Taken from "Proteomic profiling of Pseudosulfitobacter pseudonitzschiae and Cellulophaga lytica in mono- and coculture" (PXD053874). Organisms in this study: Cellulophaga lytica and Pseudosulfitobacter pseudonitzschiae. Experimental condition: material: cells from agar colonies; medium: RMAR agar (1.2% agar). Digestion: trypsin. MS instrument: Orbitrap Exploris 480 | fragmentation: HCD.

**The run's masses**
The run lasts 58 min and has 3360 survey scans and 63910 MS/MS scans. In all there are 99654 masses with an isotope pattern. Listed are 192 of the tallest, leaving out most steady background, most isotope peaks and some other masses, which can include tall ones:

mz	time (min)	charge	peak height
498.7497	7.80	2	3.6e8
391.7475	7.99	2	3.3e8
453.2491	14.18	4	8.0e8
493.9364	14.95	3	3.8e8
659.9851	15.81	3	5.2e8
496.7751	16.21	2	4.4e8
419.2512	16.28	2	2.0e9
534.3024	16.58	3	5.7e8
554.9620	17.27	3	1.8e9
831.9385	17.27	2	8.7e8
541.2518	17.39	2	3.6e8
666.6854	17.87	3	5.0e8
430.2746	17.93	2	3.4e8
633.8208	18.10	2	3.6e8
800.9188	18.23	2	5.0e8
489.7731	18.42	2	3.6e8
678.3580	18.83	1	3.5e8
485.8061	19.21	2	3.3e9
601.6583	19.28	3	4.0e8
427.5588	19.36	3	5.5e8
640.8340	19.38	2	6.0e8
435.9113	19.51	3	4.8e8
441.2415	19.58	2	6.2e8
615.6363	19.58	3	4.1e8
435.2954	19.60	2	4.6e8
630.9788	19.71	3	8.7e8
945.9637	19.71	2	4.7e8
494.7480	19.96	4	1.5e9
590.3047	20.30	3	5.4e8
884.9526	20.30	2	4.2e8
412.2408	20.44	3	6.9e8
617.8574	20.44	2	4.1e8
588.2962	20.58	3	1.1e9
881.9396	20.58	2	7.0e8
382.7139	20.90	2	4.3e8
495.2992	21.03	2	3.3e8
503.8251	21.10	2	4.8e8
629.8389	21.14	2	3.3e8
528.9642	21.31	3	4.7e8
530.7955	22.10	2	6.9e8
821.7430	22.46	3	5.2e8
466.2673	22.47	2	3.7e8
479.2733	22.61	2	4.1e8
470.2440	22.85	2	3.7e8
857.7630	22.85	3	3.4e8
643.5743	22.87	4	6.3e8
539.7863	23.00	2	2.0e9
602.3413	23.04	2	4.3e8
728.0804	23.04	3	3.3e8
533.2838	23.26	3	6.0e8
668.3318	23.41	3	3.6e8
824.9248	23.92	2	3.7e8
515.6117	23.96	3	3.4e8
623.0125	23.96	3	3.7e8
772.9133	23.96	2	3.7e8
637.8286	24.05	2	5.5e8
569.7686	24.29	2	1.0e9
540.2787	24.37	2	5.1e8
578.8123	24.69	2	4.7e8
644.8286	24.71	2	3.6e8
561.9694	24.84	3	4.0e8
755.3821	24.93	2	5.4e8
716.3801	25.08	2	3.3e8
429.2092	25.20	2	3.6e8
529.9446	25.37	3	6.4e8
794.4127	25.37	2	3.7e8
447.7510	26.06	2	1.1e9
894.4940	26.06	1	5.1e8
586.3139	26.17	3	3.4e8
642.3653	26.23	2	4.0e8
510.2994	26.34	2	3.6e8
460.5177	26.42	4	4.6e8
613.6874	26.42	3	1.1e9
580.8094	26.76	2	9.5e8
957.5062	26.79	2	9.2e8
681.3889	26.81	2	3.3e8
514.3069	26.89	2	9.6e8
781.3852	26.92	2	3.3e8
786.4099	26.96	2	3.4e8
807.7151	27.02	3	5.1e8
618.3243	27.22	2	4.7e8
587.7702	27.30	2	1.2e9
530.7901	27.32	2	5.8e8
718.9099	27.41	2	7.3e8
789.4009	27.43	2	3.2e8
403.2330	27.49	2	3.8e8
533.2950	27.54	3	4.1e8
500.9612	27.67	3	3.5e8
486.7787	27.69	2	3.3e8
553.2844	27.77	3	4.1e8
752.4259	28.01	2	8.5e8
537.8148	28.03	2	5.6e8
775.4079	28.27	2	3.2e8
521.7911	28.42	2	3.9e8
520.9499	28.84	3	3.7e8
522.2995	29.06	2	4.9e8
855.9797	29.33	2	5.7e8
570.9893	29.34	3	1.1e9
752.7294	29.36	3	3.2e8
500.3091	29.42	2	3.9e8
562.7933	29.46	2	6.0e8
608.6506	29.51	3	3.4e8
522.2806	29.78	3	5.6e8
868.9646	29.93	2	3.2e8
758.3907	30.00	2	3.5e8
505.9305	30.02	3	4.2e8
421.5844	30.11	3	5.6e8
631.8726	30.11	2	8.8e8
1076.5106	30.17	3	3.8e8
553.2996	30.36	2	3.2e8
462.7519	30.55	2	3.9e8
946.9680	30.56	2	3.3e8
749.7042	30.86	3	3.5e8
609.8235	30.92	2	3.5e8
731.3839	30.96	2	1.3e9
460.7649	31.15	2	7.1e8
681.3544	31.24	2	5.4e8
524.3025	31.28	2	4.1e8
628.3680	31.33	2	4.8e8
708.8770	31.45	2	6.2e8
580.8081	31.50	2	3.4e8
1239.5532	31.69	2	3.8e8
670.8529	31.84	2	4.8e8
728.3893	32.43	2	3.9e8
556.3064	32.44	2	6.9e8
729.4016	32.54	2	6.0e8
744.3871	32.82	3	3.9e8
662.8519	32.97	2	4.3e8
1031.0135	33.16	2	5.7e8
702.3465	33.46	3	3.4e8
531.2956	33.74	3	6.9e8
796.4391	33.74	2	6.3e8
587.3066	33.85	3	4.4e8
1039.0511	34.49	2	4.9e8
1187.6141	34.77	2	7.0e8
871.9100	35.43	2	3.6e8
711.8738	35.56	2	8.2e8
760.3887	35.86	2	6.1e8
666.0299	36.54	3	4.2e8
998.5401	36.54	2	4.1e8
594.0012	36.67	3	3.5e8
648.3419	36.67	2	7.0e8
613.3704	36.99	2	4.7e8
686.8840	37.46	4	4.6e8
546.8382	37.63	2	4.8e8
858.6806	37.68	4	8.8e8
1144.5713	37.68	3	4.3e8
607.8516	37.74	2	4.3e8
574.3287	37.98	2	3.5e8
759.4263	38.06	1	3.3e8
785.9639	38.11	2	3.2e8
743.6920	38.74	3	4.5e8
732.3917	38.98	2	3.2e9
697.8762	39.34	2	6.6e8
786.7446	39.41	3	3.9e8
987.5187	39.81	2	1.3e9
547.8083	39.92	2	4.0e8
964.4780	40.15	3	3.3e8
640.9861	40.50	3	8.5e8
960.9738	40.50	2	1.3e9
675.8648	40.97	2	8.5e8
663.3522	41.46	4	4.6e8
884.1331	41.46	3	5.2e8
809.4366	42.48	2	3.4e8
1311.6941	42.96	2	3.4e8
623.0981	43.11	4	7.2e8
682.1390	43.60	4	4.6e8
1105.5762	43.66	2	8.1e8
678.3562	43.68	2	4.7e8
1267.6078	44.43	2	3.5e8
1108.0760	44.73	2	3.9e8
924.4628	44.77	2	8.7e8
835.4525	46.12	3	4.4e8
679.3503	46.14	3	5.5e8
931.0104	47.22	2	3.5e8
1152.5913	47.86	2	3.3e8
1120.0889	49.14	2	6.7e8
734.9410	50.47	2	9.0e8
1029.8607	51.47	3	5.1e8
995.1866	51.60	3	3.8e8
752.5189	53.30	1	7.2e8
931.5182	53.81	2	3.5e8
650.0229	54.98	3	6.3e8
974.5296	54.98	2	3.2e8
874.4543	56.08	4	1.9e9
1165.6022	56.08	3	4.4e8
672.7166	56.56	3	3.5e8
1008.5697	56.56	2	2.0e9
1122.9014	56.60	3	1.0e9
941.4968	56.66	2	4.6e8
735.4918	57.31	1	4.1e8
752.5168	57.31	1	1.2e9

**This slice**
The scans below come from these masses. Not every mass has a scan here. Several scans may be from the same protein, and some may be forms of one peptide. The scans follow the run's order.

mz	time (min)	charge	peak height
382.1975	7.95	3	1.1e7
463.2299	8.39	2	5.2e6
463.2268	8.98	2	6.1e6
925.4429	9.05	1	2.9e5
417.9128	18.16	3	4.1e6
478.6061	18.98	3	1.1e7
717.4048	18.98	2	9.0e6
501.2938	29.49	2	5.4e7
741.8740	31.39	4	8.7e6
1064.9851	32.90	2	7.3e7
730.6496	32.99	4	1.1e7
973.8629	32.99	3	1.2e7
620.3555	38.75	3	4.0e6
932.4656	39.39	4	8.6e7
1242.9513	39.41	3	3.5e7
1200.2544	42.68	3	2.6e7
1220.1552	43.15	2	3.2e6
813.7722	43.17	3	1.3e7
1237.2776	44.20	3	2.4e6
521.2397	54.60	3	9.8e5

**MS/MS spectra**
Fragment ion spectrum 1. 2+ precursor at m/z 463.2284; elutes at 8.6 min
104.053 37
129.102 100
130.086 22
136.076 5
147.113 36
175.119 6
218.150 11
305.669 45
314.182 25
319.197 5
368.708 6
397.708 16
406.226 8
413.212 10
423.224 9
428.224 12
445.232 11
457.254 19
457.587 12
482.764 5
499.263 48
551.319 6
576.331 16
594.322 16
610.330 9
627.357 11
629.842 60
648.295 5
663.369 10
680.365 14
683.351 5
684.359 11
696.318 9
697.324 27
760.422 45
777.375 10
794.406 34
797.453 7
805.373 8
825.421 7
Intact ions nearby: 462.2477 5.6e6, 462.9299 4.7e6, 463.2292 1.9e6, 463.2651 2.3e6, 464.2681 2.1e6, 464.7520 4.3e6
Rank 1: MNEKFEK
Probability correct: 99%
Competing matches: none close
Protein: Na(+)-translocating NADH-quinone reductase subunit C (nqrC, F0RB63)
Ions assigned: y_1 at 147.113, y_3 at 423.224, y_4 at 551.319, y_5 at 680.365, y_6 at 794.406, y_6^2 at 397.708, y_1-H2O at 129.102, y_1-NH3 at 130.086, y_6-NH3 at 777.375, imm. M at 104.053

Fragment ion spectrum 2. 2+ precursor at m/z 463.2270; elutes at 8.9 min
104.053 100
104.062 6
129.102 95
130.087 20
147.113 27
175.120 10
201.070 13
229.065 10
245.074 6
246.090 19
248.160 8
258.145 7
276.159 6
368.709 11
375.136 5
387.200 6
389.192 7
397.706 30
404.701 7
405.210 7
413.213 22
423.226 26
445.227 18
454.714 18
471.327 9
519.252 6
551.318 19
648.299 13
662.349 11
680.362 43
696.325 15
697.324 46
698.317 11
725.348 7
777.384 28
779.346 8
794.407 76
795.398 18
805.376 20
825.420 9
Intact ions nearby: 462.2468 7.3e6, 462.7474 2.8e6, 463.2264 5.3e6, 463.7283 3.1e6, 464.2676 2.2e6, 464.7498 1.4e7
Same precursor as scan 1 and at about the same time. Shared peaks include scan 1's y_1, y_3, y_4, y_5, y_6 and y_6^2.
Rank 1: MNEKFEK
Probability correct: 99%
Competing matches: none close
Protein: Na(+)-translocating NADH-quinone reductase subunit C (nqrC, F0RB63)
Ions assigned: y_1 at 147.113, y_2 at 276.159, y_3 at 423.226, y_4 at 551.318, y_5 at 680.362, y_6 at 794.407, y_6^2 at 397.706, b_2 at 246.090, b_3 at 375.136, b_6 at 779.346, y_1-H2O at 129.102, y_1-NH3 at 130.087, y_2-H2O at 258.145, y_3-H2O at 405.210, y_5-H2O at 662.349, y_6-NH3 at 777.384, y_6-NH3^2 at 389.192, b_2-NH3 at 229.065, p-NH3^2 at 454.714, imm. M at 104.053

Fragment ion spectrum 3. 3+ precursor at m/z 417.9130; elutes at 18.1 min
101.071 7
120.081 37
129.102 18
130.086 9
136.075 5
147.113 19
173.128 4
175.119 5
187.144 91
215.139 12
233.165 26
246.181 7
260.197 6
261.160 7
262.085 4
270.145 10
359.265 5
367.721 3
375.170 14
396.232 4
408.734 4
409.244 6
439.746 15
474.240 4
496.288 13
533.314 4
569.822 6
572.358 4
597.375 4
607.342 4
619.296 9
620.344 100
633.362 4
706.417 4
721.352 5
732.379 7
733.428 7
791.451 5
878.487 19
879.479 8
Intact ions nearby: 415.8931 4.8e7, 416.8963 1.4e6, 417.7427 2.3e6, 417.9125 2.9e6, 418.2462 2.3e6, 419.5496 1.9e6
Rank 1: IFISGHSHILK
Probability correct: 99%
Competing matches: none close
Protein: Phosphoesterase (Celly_2315, F0RGE4)
Ions assigned: y_1 at 147.113, y_2 at 260.197, y_3^2 at 187.144, y_5 at 597.375, y_6^2 at 367.721, y_7 at 791.451, y_7^2 at 396.232, y_8 at 878.487, y_8^2 at 439.746, y_9^2 at 496.288, y_10^2 at 569.822, b_2 at 261.160, y_1-H2O at 129.102, y_1-NH3 at 130.086, a_2 at 233.165, imm. F at 120.081

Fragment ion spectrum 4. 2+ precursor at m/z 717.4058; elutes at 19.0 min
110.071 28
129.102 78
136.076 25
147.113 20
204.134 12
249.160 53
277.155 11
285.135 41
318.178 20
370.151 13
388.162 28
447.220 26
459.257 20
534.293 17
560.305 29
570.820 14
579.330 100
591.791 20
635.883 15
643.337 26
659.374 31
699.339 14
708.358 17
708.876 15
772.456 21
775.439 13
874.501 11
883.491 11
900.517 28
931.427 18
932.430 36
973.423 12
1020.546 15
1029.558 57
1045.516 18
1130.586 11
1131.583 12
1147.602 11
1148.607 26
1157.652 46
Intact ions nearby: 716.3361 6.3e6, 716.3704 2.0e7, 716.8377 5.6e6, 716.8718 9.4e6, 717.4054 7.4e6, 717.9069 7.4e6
Rank 1: YIKEQIVIENGK
Probability correct: 99%
Competing matches: none close
Protein: Na(+)-translocating NADH-quinone reductase subunit C (nqrC, F0RB63)
Ions assigned: y_1 at 147.113, y_2 at 204.134, y_3 at 318.178, y_4 at 447.220, y_5 at 560.305, y_6 at 659.374, y_7 at 772.456, y_8 at 900.517, y_9 at 1029.558, y_10 at 1157.652, y_10^2 at 579.330, b_2 at 277.155, b_4 at 534.293, b_6 at 775.439, b_7 at 874.501, y_1-H2O at 129.102, y_8-NH3 at 883.491, y_10-NH3^2 at 570.820, a_2 at 249.160, imm. Y at 136.076

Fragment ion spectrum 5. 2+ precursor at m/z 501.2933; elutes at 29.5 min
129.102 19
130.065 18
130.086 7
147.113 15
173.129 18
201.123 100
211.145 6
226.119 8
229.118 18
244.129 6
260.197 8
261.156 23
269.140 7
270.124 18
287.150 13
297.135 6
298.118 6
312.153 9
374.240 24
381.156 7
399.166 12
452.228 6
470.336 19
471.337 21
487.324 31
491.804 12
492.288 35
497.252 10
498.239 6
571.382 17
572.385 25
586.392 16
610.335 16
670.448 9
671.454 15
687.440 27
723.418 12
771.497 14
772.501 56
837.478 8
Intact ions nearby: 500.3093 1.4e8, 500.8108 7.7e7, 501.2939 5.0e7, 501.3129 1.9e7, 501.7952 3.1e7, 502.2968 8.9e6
Rank 1: QWTVILNK
Probability correct: 99%
Competing matches: none close
Protein: Asparagine synthetase B (Celly_2289, F0RGB8)
Ions assigned: y_1 at 147.113, y_2 at 261.156, y_3 at 374.240, y_4 at 487.324, y_5 at 586.392, y_6 at 687.440, y_1-H2O at 129.102, y_1-NH3 at 130.086, y_2-NH3 at 244.129, b_2-H2O at 297.135, b_2-NH3 at 298.118, b_3-NH3 at 399.166, b_4-H2O at 497.252, b_4-NH3 at 498.239, b_5-H2O at 610.335, b_6-H2O at 723.418, a_2 at 287.150, p-H2O^2 at 492.288
Apparently also in the isolation window: DLTVTPIIK/2 at m/z 500.31, with b_2 at 229.118, y_2 at 260.197, y_4 at 470.336, y_5 at 571.382, y_6 at 670.448, y_7 at 771.497

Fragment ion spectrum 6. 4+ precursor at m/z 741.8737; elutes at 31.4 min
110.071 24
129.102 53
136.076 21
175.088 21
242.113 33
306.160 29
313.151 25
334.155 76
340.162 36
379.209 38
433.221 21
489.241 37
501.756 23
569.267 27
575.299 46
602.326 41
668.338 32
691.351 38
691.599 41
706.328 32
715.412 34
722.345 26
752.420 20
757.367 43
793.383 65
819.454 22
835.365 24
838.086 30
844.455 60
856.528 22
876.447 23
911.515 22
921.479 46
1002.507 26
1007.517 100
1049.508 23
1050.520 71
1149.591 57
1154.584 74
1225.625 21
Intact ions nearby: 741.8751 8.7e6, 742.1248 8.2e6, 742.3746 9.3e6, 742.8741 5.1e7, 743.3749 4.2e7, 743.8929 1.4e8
Rank 1: unidentified

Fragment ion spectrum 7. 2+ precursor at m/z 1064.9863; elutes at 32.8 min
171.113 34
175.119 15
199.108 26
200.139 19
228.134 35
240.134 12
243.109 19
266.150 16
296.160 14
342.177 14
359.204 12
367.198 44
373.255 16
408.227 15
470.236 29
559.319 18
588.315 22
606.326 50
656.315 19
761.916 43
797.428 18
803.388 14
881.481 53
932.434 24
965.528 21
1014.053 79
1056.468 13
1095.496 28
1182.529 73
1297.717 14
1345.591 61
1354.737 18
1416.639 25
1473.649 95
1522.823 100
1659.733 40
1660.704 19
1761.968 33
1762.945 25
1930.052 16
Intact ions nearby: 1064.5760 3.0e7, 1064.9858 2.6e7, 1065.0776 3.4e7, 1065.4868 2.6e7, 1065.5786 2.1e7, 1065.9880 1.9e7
Rank 1: NLNQWGAYSYEEDADVVR
Probability correct: 99%
Competing matches: none close
Protein: Asparagine synthetase B (Celly_2289, F0RGB8)
Ions assigned: y_1 at 175.119, y_3 at 373.255, y_5 at 559.319, y_7 at 803.388, y_8 at 932.434, y_9 at 1095.496, y_10 at 1182.529, y_11 at 1345.591, y_12 at 1416.639, y_13 at 1473.649, y_14 at 1659.733, b_2 at 228.134, b_3 at 342.177, b_4 at 470.236, b_5 at 656.315, a_2 at 200.139, p-NH3^2 at 1056.468, NQ internal at 243.109
Apparently also in the isolation window: TPPAPAAPAGPTQEELLAQIR/2 at m/z 1064.58, with b_2 at 199.108, b_3 at 296.160, b_4 at 367.198, b_7 at 606.326, y_11 at 1297.717, y_12 at 1354.737, y_14 at 1522.823, y_19 at 1930.052

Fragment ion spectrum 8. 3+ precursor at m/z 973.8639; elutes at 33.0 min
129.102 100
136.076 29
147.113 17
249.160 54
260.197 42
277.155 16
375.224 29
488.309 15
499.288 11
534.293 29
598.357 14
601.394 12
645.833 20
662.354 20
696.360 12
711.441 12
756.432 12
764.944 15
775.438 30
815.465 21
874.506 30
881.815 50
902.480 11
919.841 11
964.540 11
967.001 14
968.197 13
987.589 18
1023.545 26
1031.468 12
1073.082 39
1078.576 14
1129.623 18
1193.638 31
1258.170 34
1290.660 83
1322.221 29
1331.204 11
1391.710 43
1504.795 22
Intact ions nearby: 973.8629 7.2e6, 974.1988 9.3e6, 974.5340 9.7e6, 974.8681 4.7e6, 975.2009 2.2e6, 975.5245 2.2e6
Compared with scan 4, this peptide measures about 1485.77 Da heavier. The peaks in common include that scan's b_2, b_4, b_6, b_7 and y_1. Moved by the same mass, divided by the ion's charge: that scan's y_10^2 to 1322.221 (y_23^2 here).
Rank 1: YIKEQIVIENGKITPNDEAYLIDLK
Probability correct: 99%
Competing matches: none close
Protein: Na(+)-translocating NADH-quinone reductase subunit C (nqrC, F0RB63)
Ions assigned: y_1 at 147.113, y_2 at 260.197, y_3 at 375.224, y_4 at 488.309, y_5 at 601.394, y_8 at 964.540, y_11 at 1290.660, y_11^2 at 645.833, y_12 at 1391.710, y_12^2 at 696.360, y_13 at 1504.795, y_16^2 at 902.480, y_17^2 at 967.001, y_18^2 at 1023.545, y_19^2 at 1073.082, y_20^2 at 1129.623, y_22^2 at 1258.170, y_23^2 at 1322.221, y_23^3 at 881.815, b_2 at 277.155, b_4 at 534.293, b_5 at 662.354, b_6 at 775.438, b_7 at 874.506, b_8 at 987.589, b_13^2 at 764.944, b_14^2 at 815.465, b_19^2 at 1078.576, y_1-H2O at 129.102, b_13-NH3^2 at 756.432, a_2 at 249.160, p-NH3^3 at 968.197, IKEQ internal at 499.288, imm. Y at 136.076

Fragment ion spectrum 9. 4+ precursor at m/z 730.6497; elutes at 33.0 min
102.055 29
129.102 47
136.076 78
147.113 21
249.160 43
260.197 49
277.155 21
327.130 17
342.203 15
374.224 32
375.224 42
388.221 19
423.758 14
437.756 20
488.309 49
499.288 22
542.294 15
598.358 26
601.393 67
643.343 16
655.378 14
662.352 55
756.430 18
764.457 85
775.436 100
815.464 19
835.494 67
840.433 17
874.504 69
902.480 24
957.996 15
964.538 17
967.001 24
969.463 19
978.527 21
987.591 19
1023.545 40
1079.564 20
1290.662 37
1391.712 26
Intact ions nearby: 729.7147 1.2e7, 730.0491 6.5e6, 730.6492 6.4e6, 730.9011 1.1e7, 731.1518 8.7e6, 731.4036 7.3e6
The same neutral mass as scan 8, at another charge and at about the same time. The peaks in common include that scan's y_4, y_5, y_8, y_11, y_12, y_16^2, y_17^2 and y_18^2.
Rank 1: YIKEQIVIENGKITPNDEAYLIDLK
Probability correct: 99%
Competing matches: none close
Protein: Na(+)-translocating NADH-quinone reductase subunit C (nqrC, F0RB63)
Ions assigned: y_1 at 147.113, y_2 at 260.197, y_3 at 375.224, y_4 at 488.309, y_5 at 601.393, y_6 at 764.457, y_7 at 835.494, y_8 at 964.538, y_9 at 1079.564, y_11 at 1290.662, y_12 at 1391.712, y_16^2 at 902.480, y_17^2 at 967.001, y_18^2 at 1023.545, b_2 at 277.155, b_5 at 662.352, b_6 at 775.436, b_6^2 at 388.221, b_7 at 874.504, b_7^2 at 437.756, b_8 at 987.591, b_14^2 at 815.464, b_17^2 at 978.527, y_1-H2O at 129.102, y_17-H2O^2 at 957.996, b_13-NH3^2 at 756.430, a_2 at 249.160, PND internal at 327.130, VIE internal at 342.203, IKEQ internal at 499.288, imm. E at 102.055, imm. Y at 136.076

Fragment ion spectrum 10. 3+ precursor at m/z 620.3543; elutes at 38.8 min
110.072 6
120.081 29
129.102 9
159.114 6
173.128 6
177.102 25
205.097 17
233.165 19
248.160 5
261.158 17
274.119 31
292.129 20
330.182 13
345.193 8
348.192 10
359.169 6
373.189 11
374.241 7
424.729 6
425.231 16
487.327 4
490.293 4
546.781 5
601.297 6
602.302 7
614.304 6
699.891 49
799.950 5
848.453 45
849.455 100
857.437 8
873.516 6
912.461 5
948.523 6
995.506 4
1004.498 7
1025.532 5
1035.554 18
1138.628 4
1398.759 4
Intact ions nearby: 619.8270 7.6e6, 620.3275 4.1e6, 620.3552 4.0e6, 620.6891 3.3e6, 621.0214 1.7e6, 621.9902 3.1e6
Rank 1: LFSIPGDKQWTVILNK
Probability correct: 90%
Competing matches: none close
Protein: Asparagine synthetase B (Celly_2289, F0RGB8)
Ions assigned: y_3 at 374.241, y_4 at 487.327, y_7 at 873.516, y_12 at 1398.759, y_12^2 at 699.891, b_2 at 261.158, b_3 at 348.192, b_14^2 at 799.950, y_1-H2O at 129.102, b_3-H2O at 330.182, b_15-NH3^2 at 848.453, a_2 at 233.165, imm. F at 120.081

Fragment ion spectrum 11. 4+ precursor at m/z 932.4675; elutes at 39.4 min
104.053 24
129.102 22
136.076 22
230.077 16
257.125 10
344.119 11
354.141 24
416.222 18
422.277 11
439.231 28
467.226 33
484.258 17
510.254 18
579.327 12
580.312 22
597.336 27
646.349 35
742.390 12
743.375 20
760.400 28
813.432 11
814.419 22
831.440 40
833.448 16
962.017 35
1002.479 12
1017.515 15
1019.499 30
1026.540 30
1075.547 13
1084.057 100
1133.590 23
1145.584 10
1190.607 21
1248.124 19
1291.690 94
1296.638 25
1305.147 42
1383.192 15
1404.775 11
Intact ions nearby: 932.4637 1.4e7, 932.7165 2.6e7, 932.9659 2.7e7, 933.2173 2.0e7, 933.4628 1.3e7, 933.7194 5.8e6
Rank 1: QQNILYAMGVNDNVDEGSINFIPTDKVEAEFKK
Probability correct: 99%
Competing matches: none close
Protein: Na(+)-translocating NADH-quinone reductase subunit C (nqrC, F0RB63)
Ions assigned: y_3 at 422.277, y_11 at 1291.690, y_11^2 at 646.349, y_12 at 1404.775, y_14^2 at 833.448, y_17^2 at 962.017, y_18^2 at 1026.540, y_19^2 at 1084.057, y_20^2 at 1133.590, y_21^2 at 1190.607, y_22^2 at 1248.124, y_23^2 at 1305.147, y_25^2 at 1383.192, b_2 at 257.125, b_4 at 484.258, b_5 at 597.336, b_6 at 760.400, b_7 at 831.440, b_9 at 1019.499, y_1-H2O at 129.102, y_19-NH3^2 at 1075.547, y_23-NH3^2 at 1296.638, b_3-NH3 at 354.141, b_4-NH3 at 467.226, b_5-H2O at 579.327, b_5-NH3 at 580.312, b_6-H2O at 742.390, b_6-NH3 at 743.375, b_7-H2O at 813.432, b_7-NH3 at 814.419, b_9-NH3 at 1002.479, ND internal at 230.077, NDN internal at 344.119, imm. M at 104.053, imm. Y at 136.076

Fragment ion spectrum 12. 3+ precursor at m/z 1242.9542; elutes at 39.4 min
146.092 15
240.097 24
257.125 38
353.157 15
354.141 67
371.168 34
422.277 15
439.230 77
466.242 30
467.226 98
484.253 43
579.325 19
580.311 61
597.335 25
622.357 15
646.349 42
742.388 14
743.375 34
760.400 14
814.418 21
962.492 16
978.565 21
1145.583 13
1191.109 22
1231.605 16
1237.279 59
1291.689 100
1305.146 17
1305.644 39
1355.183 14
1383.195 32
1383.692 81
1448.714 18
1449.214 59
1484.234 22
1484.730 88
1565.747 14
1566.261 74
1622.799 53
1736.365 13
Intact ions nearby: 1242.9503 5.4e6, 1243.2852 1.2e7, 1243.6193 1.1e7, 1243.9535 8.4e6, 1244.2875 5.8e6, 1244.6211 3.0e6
Same neutral mass as scan 11, in a different charge state and at about the same time. Shared peaks include scan 11's b_4, b_5, b_6, y_3, y_11, y_11^2, y_23^2 and y_25^2.
Rank 1: QQNILYAMGVNDNVDEGSINFIPTDKVEAEFKK
Probability correct: 90%
Competing matches: none close
Protein: Na(+)-translocating NADH-quinone reductase subunit C (nqrC, F0RB63)
Ions assigned: y_3 at 422.277, y_5 at 622.357, y_8 at 978.565, y_11 at 1291.689, y_11^2 at 646.349, y_23^2 at 1305.146, y_25^2 at 1383.195, y_26^2 at 1448.714, y_27^2 at 1484.234, y_28^2 at 1565.747, b_2 at 257.125, b_3 at 371.168, b_4 at 484.253, b_5 at 597.335, b_6 at 760.400, b_2-NH3 at 240.097, b_3-H2O at 353.157, b_3-NH3 at 354.141, b_4-H2O at 466.242, b_4-NH3 at 467.226, b_5-H2O at 579.325, b_5-NH3 at 580.311, b_6-H2O at 742.388, b_6-NH3 at 743.375, b_7-NH3 at 814.418, p-NH3^3 at 1237.279, y_23^2 iso1 at 1305.644, y_25^2 iso1 at 1383.692, y_26^2 iso1 at 1449.214

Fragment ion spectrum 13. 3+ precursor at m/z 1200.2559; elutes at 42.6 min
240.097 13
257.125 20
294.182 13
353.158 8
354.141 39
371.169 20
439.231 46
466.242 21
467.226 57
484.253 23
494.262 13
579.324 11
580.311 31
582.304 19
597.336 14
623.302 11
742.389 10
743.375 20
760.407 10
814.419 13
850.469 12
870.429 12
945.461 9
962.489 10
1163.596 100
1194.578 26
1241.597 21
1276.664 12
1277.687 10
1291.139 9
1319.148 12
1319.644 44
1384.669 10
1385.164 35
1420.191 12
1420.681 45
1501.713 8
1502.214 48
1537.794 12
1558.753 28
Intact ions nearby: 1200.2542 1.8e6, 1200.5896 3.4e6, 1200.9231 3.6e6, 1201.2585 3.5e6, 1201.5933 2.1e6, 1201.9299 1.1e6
Compared with scan 12, this peptide measures about 128.09 Da lighter. The peaks in common include scan 12's b_2, b_3, b_4, b_5 and b_6. Moved by the same mass, divided by the ion's charge: that scan's y_3 to 294.182 (y_2 here), y_5 to 494.262 (y_4 here), y_8 to 850.469 (y_7 here), y_11 to 1163.596 (y_10 here), y_11^2 to 582.304 (y_10^2 here).
Rank 1: QQNILYAMGVNDNVDEGSINFIPTDKVEAEFK
Probability correct: 90%
Competing matches: none close
Protein: Na(+)-translocating NADH-quinone reductase subunit C (nqrC, F0RB63)
Ions assigned: y_2 at 294.182, y_4 at 494.262, y_5 at 623.302, y_7 at 850.469, y_10 at 1163.596, y_10^2 at 582.304, y_13 at 1537.794, y_24^2 at 1319.148, y_25^2 at 1384.669, y_26^2 at 1420.191, y_27^2 at 1501.713, b_2 at 257.125, b_3 at 371.169, b_4 at 484.253, b_5 at 597.336, b_6 at 760.407, b_8 at 962.489, b_2-NH3 at 240.097, b_3-H2O at 353.158, b_3-NH3 at 354.141, b_4-H2O at 466.242, b_4-NH3 at 467.226, b_5-H2O at 579.324, b_5-NH3 at 580.311, b_6-H2O at 742.389, b_6-NH3 at 743.375, b_7-NH3 at 814.419, b_8-NH3 at 945.461, p-NH3^3 at 1194.578

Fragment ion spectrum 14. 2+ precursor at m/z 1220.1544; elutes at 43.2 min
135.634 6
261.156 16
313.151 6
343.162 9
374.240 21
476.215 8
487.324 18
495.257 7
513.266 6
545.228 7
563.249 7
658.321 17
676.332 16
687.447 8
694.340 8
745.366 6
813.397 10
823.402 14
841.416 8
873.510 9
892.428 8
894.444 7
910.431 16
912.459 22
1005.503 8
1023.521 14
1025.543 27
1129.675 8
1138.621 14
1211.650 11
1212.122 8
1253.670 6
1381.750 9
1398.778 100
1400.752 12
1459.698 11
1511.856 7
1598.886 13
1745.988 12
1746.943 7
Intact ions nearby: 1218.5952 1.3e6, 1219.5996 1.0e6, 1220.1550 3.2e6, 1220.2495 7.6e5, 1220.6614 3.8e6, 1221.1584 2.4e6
Against scan 10, the neutral mass is about 580.25 Da heavier. The peaks in common include scan 10's y_3, y_4, y_7 and y_12. Shifted by that mass: that scan's b_2 to 841.416 (b_8 here).
Rank 1: TAGTYSLFSIPGDKQWTVILNK
Probability correct: 90%
Competing matches: none close
Protein: Asparagine synthetase B (Celly_2289, F0RGB8)
Ions assigned: y_2 at 261.156, y_3 at 374.240, y_4 at 487.324, y_6 at 687.447, y_7 at 873.510, y_9 at 1129.675, y_12 at 1398.778, y_13 at 1511.856, y_14 at 1598.886, b_7 at 694.340, b_8 at 841.416, y_12-NH3 at 1381.750, b_4-H2O at 313.151, b_5-H2O at 476.215, b_6-H2O at 563.249, b_7-H2O at 676.332, b_8-H2O at 823.402, b_9-H2O at 910.431, b_10-H2O at 1023.521, p-NH3^2 at 1211.650

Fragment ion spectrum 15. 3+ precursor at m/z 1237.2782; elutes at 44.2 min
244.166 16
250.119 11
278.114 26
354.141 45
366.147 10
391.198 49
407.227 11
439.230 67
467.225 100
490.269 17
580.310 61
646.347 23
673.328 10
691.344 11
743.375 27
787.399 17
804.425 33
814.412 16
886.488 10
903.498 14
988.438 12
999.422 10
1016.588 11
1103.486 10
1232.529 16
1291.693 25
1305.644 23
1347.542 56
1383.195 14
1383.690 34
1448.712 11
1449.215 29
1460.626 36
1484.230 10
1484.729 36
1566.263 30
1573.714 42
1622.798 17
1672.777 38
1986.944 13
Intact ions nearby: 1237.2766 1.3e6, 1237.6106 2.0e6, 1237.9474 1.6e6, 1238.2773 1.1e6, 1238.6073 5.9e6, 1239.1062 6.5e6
Against scan 12, this peptide measures about 17.03 Da lighter. Recurring here: that scan's y_11, y_11^2, y_25^2, y_26^2 and y_27^2. Shifted by that mass: scan 12's b_3 to 354.141, b_4 to 467.225, b_5 to 580.310, b_6 to 743.375.
Rank 1: [Gln->pyro-Glu]-QQNILYAMGVNDNVDEGSINFIPTDKVEAEFKK
Probability correct: 60%
Competing matches: none close
Protein: Na(+)-translocating NADH-quinone reductase subunit C (nqrC, F0RB63), if the peptide is right
Ions assigned: y_11 at 1291.693, y_11^2 at 646.347, y_25^2 at 1383.195, y_26^2 at 1448.712, y_27^2 at 1484.230, b_3 at 354.141, b_4 at 467.225, b_5 at 580.310, b_6 at 743.375, b_7 at 814.412, a_4 at 439.230, YAM internal at 366.147, y_25^2 iso1 at 1383.690, y_26^2 iso1 at 1449.215

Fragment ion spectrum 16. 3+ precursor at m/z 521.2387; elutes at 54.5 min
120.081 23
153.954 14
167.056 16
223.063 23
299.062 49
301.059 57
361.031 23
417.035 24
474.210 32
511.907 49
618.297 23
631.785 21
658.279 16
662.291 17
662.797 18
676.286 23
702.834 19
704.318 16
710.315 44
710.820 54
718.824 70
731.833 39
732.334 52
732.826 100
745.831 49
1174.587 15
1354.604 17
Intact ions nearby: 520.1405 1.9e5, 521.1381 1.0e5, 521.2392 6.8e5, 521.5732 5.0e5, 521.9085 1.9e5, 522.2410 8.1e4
Rank 1: no peptide assigned

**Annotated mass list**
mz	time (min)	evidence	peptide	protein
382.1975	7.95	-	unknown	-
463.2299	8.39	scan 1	MNEKFEK	nqrC
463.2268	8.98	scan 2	MNEKFEK	nqrC
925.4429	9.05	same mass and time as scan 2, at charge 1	MNEKFEK	nqrC
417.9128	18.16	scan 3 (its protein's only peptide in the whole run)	IFISGHSHILK	Phosphoesterase (F0RGE4) (rests on one peptide)
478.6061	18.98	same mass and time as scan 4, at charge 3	YIKEQIVIENGK	nqrC
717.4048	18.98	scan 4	YIKEQIVIENGK	nqrC
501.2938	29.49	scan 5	QWTVILNK	Asparagine synthetase B (F0RGB8)
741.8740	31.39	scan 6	unknown	-
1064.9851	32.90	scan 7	NLNQWGAYSYEEDADVVR	Asparagine synthetase B (F0RGB8)
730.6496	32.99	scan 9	YIKEQIVIENGKITPNDEAYLIDLK	nqrC
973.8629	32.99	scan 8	YIKEQIVIENGKITPNDEAYLIDLK	nqrC
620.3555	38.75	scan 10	LFSIPGDKQWTVILNK	Asparagine synthetase B (F0RGB8)
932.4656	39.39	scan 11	QQNILYAMGVNDNVDEGSINFIPTDKVEAEFKK	nqrC
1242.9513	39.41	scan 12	QQNILYAMGVNDNVDEGSINFIPTDKVEAEFKK	nqrC
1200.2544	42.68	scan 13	QQNILYAMGVNDNVDEGSINFIPTDKVEAEFK	nqrC
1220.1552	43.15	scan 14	TAGTYSLFSIPGDKQWTVILNK	Asparagine synthetase B (F0RGB8)
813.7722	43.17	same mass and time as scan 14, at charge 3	TAGTYSLFSIPGDKQWTVILNK	Asparagine synthetase B (F0RGB8)
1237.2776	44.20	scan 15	[Gln->pyro-Glu]-QQNILYAMGVNDNVDEGSINFIPTDKVEAEFKK (uncertain)	nqrC, if the peptide is right
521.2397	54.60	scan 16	unknown	-

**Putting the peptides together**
- Scans 1, 2, 4, 8, 9, 11, 12 and 13: 5 peptides of Na(+)-translocating NADH-quinone reductase subunit C (nqrC, F0RB63). These scans cover residues 39-103 of its 249 residues. Scan 15 may belong here too.
- Scans 5, 7, 10 and 14: 4 peptides of Asparagine synthetase B (Celly_2289, F0RGB8). These scans cover residues 97-136 of its 177 residues.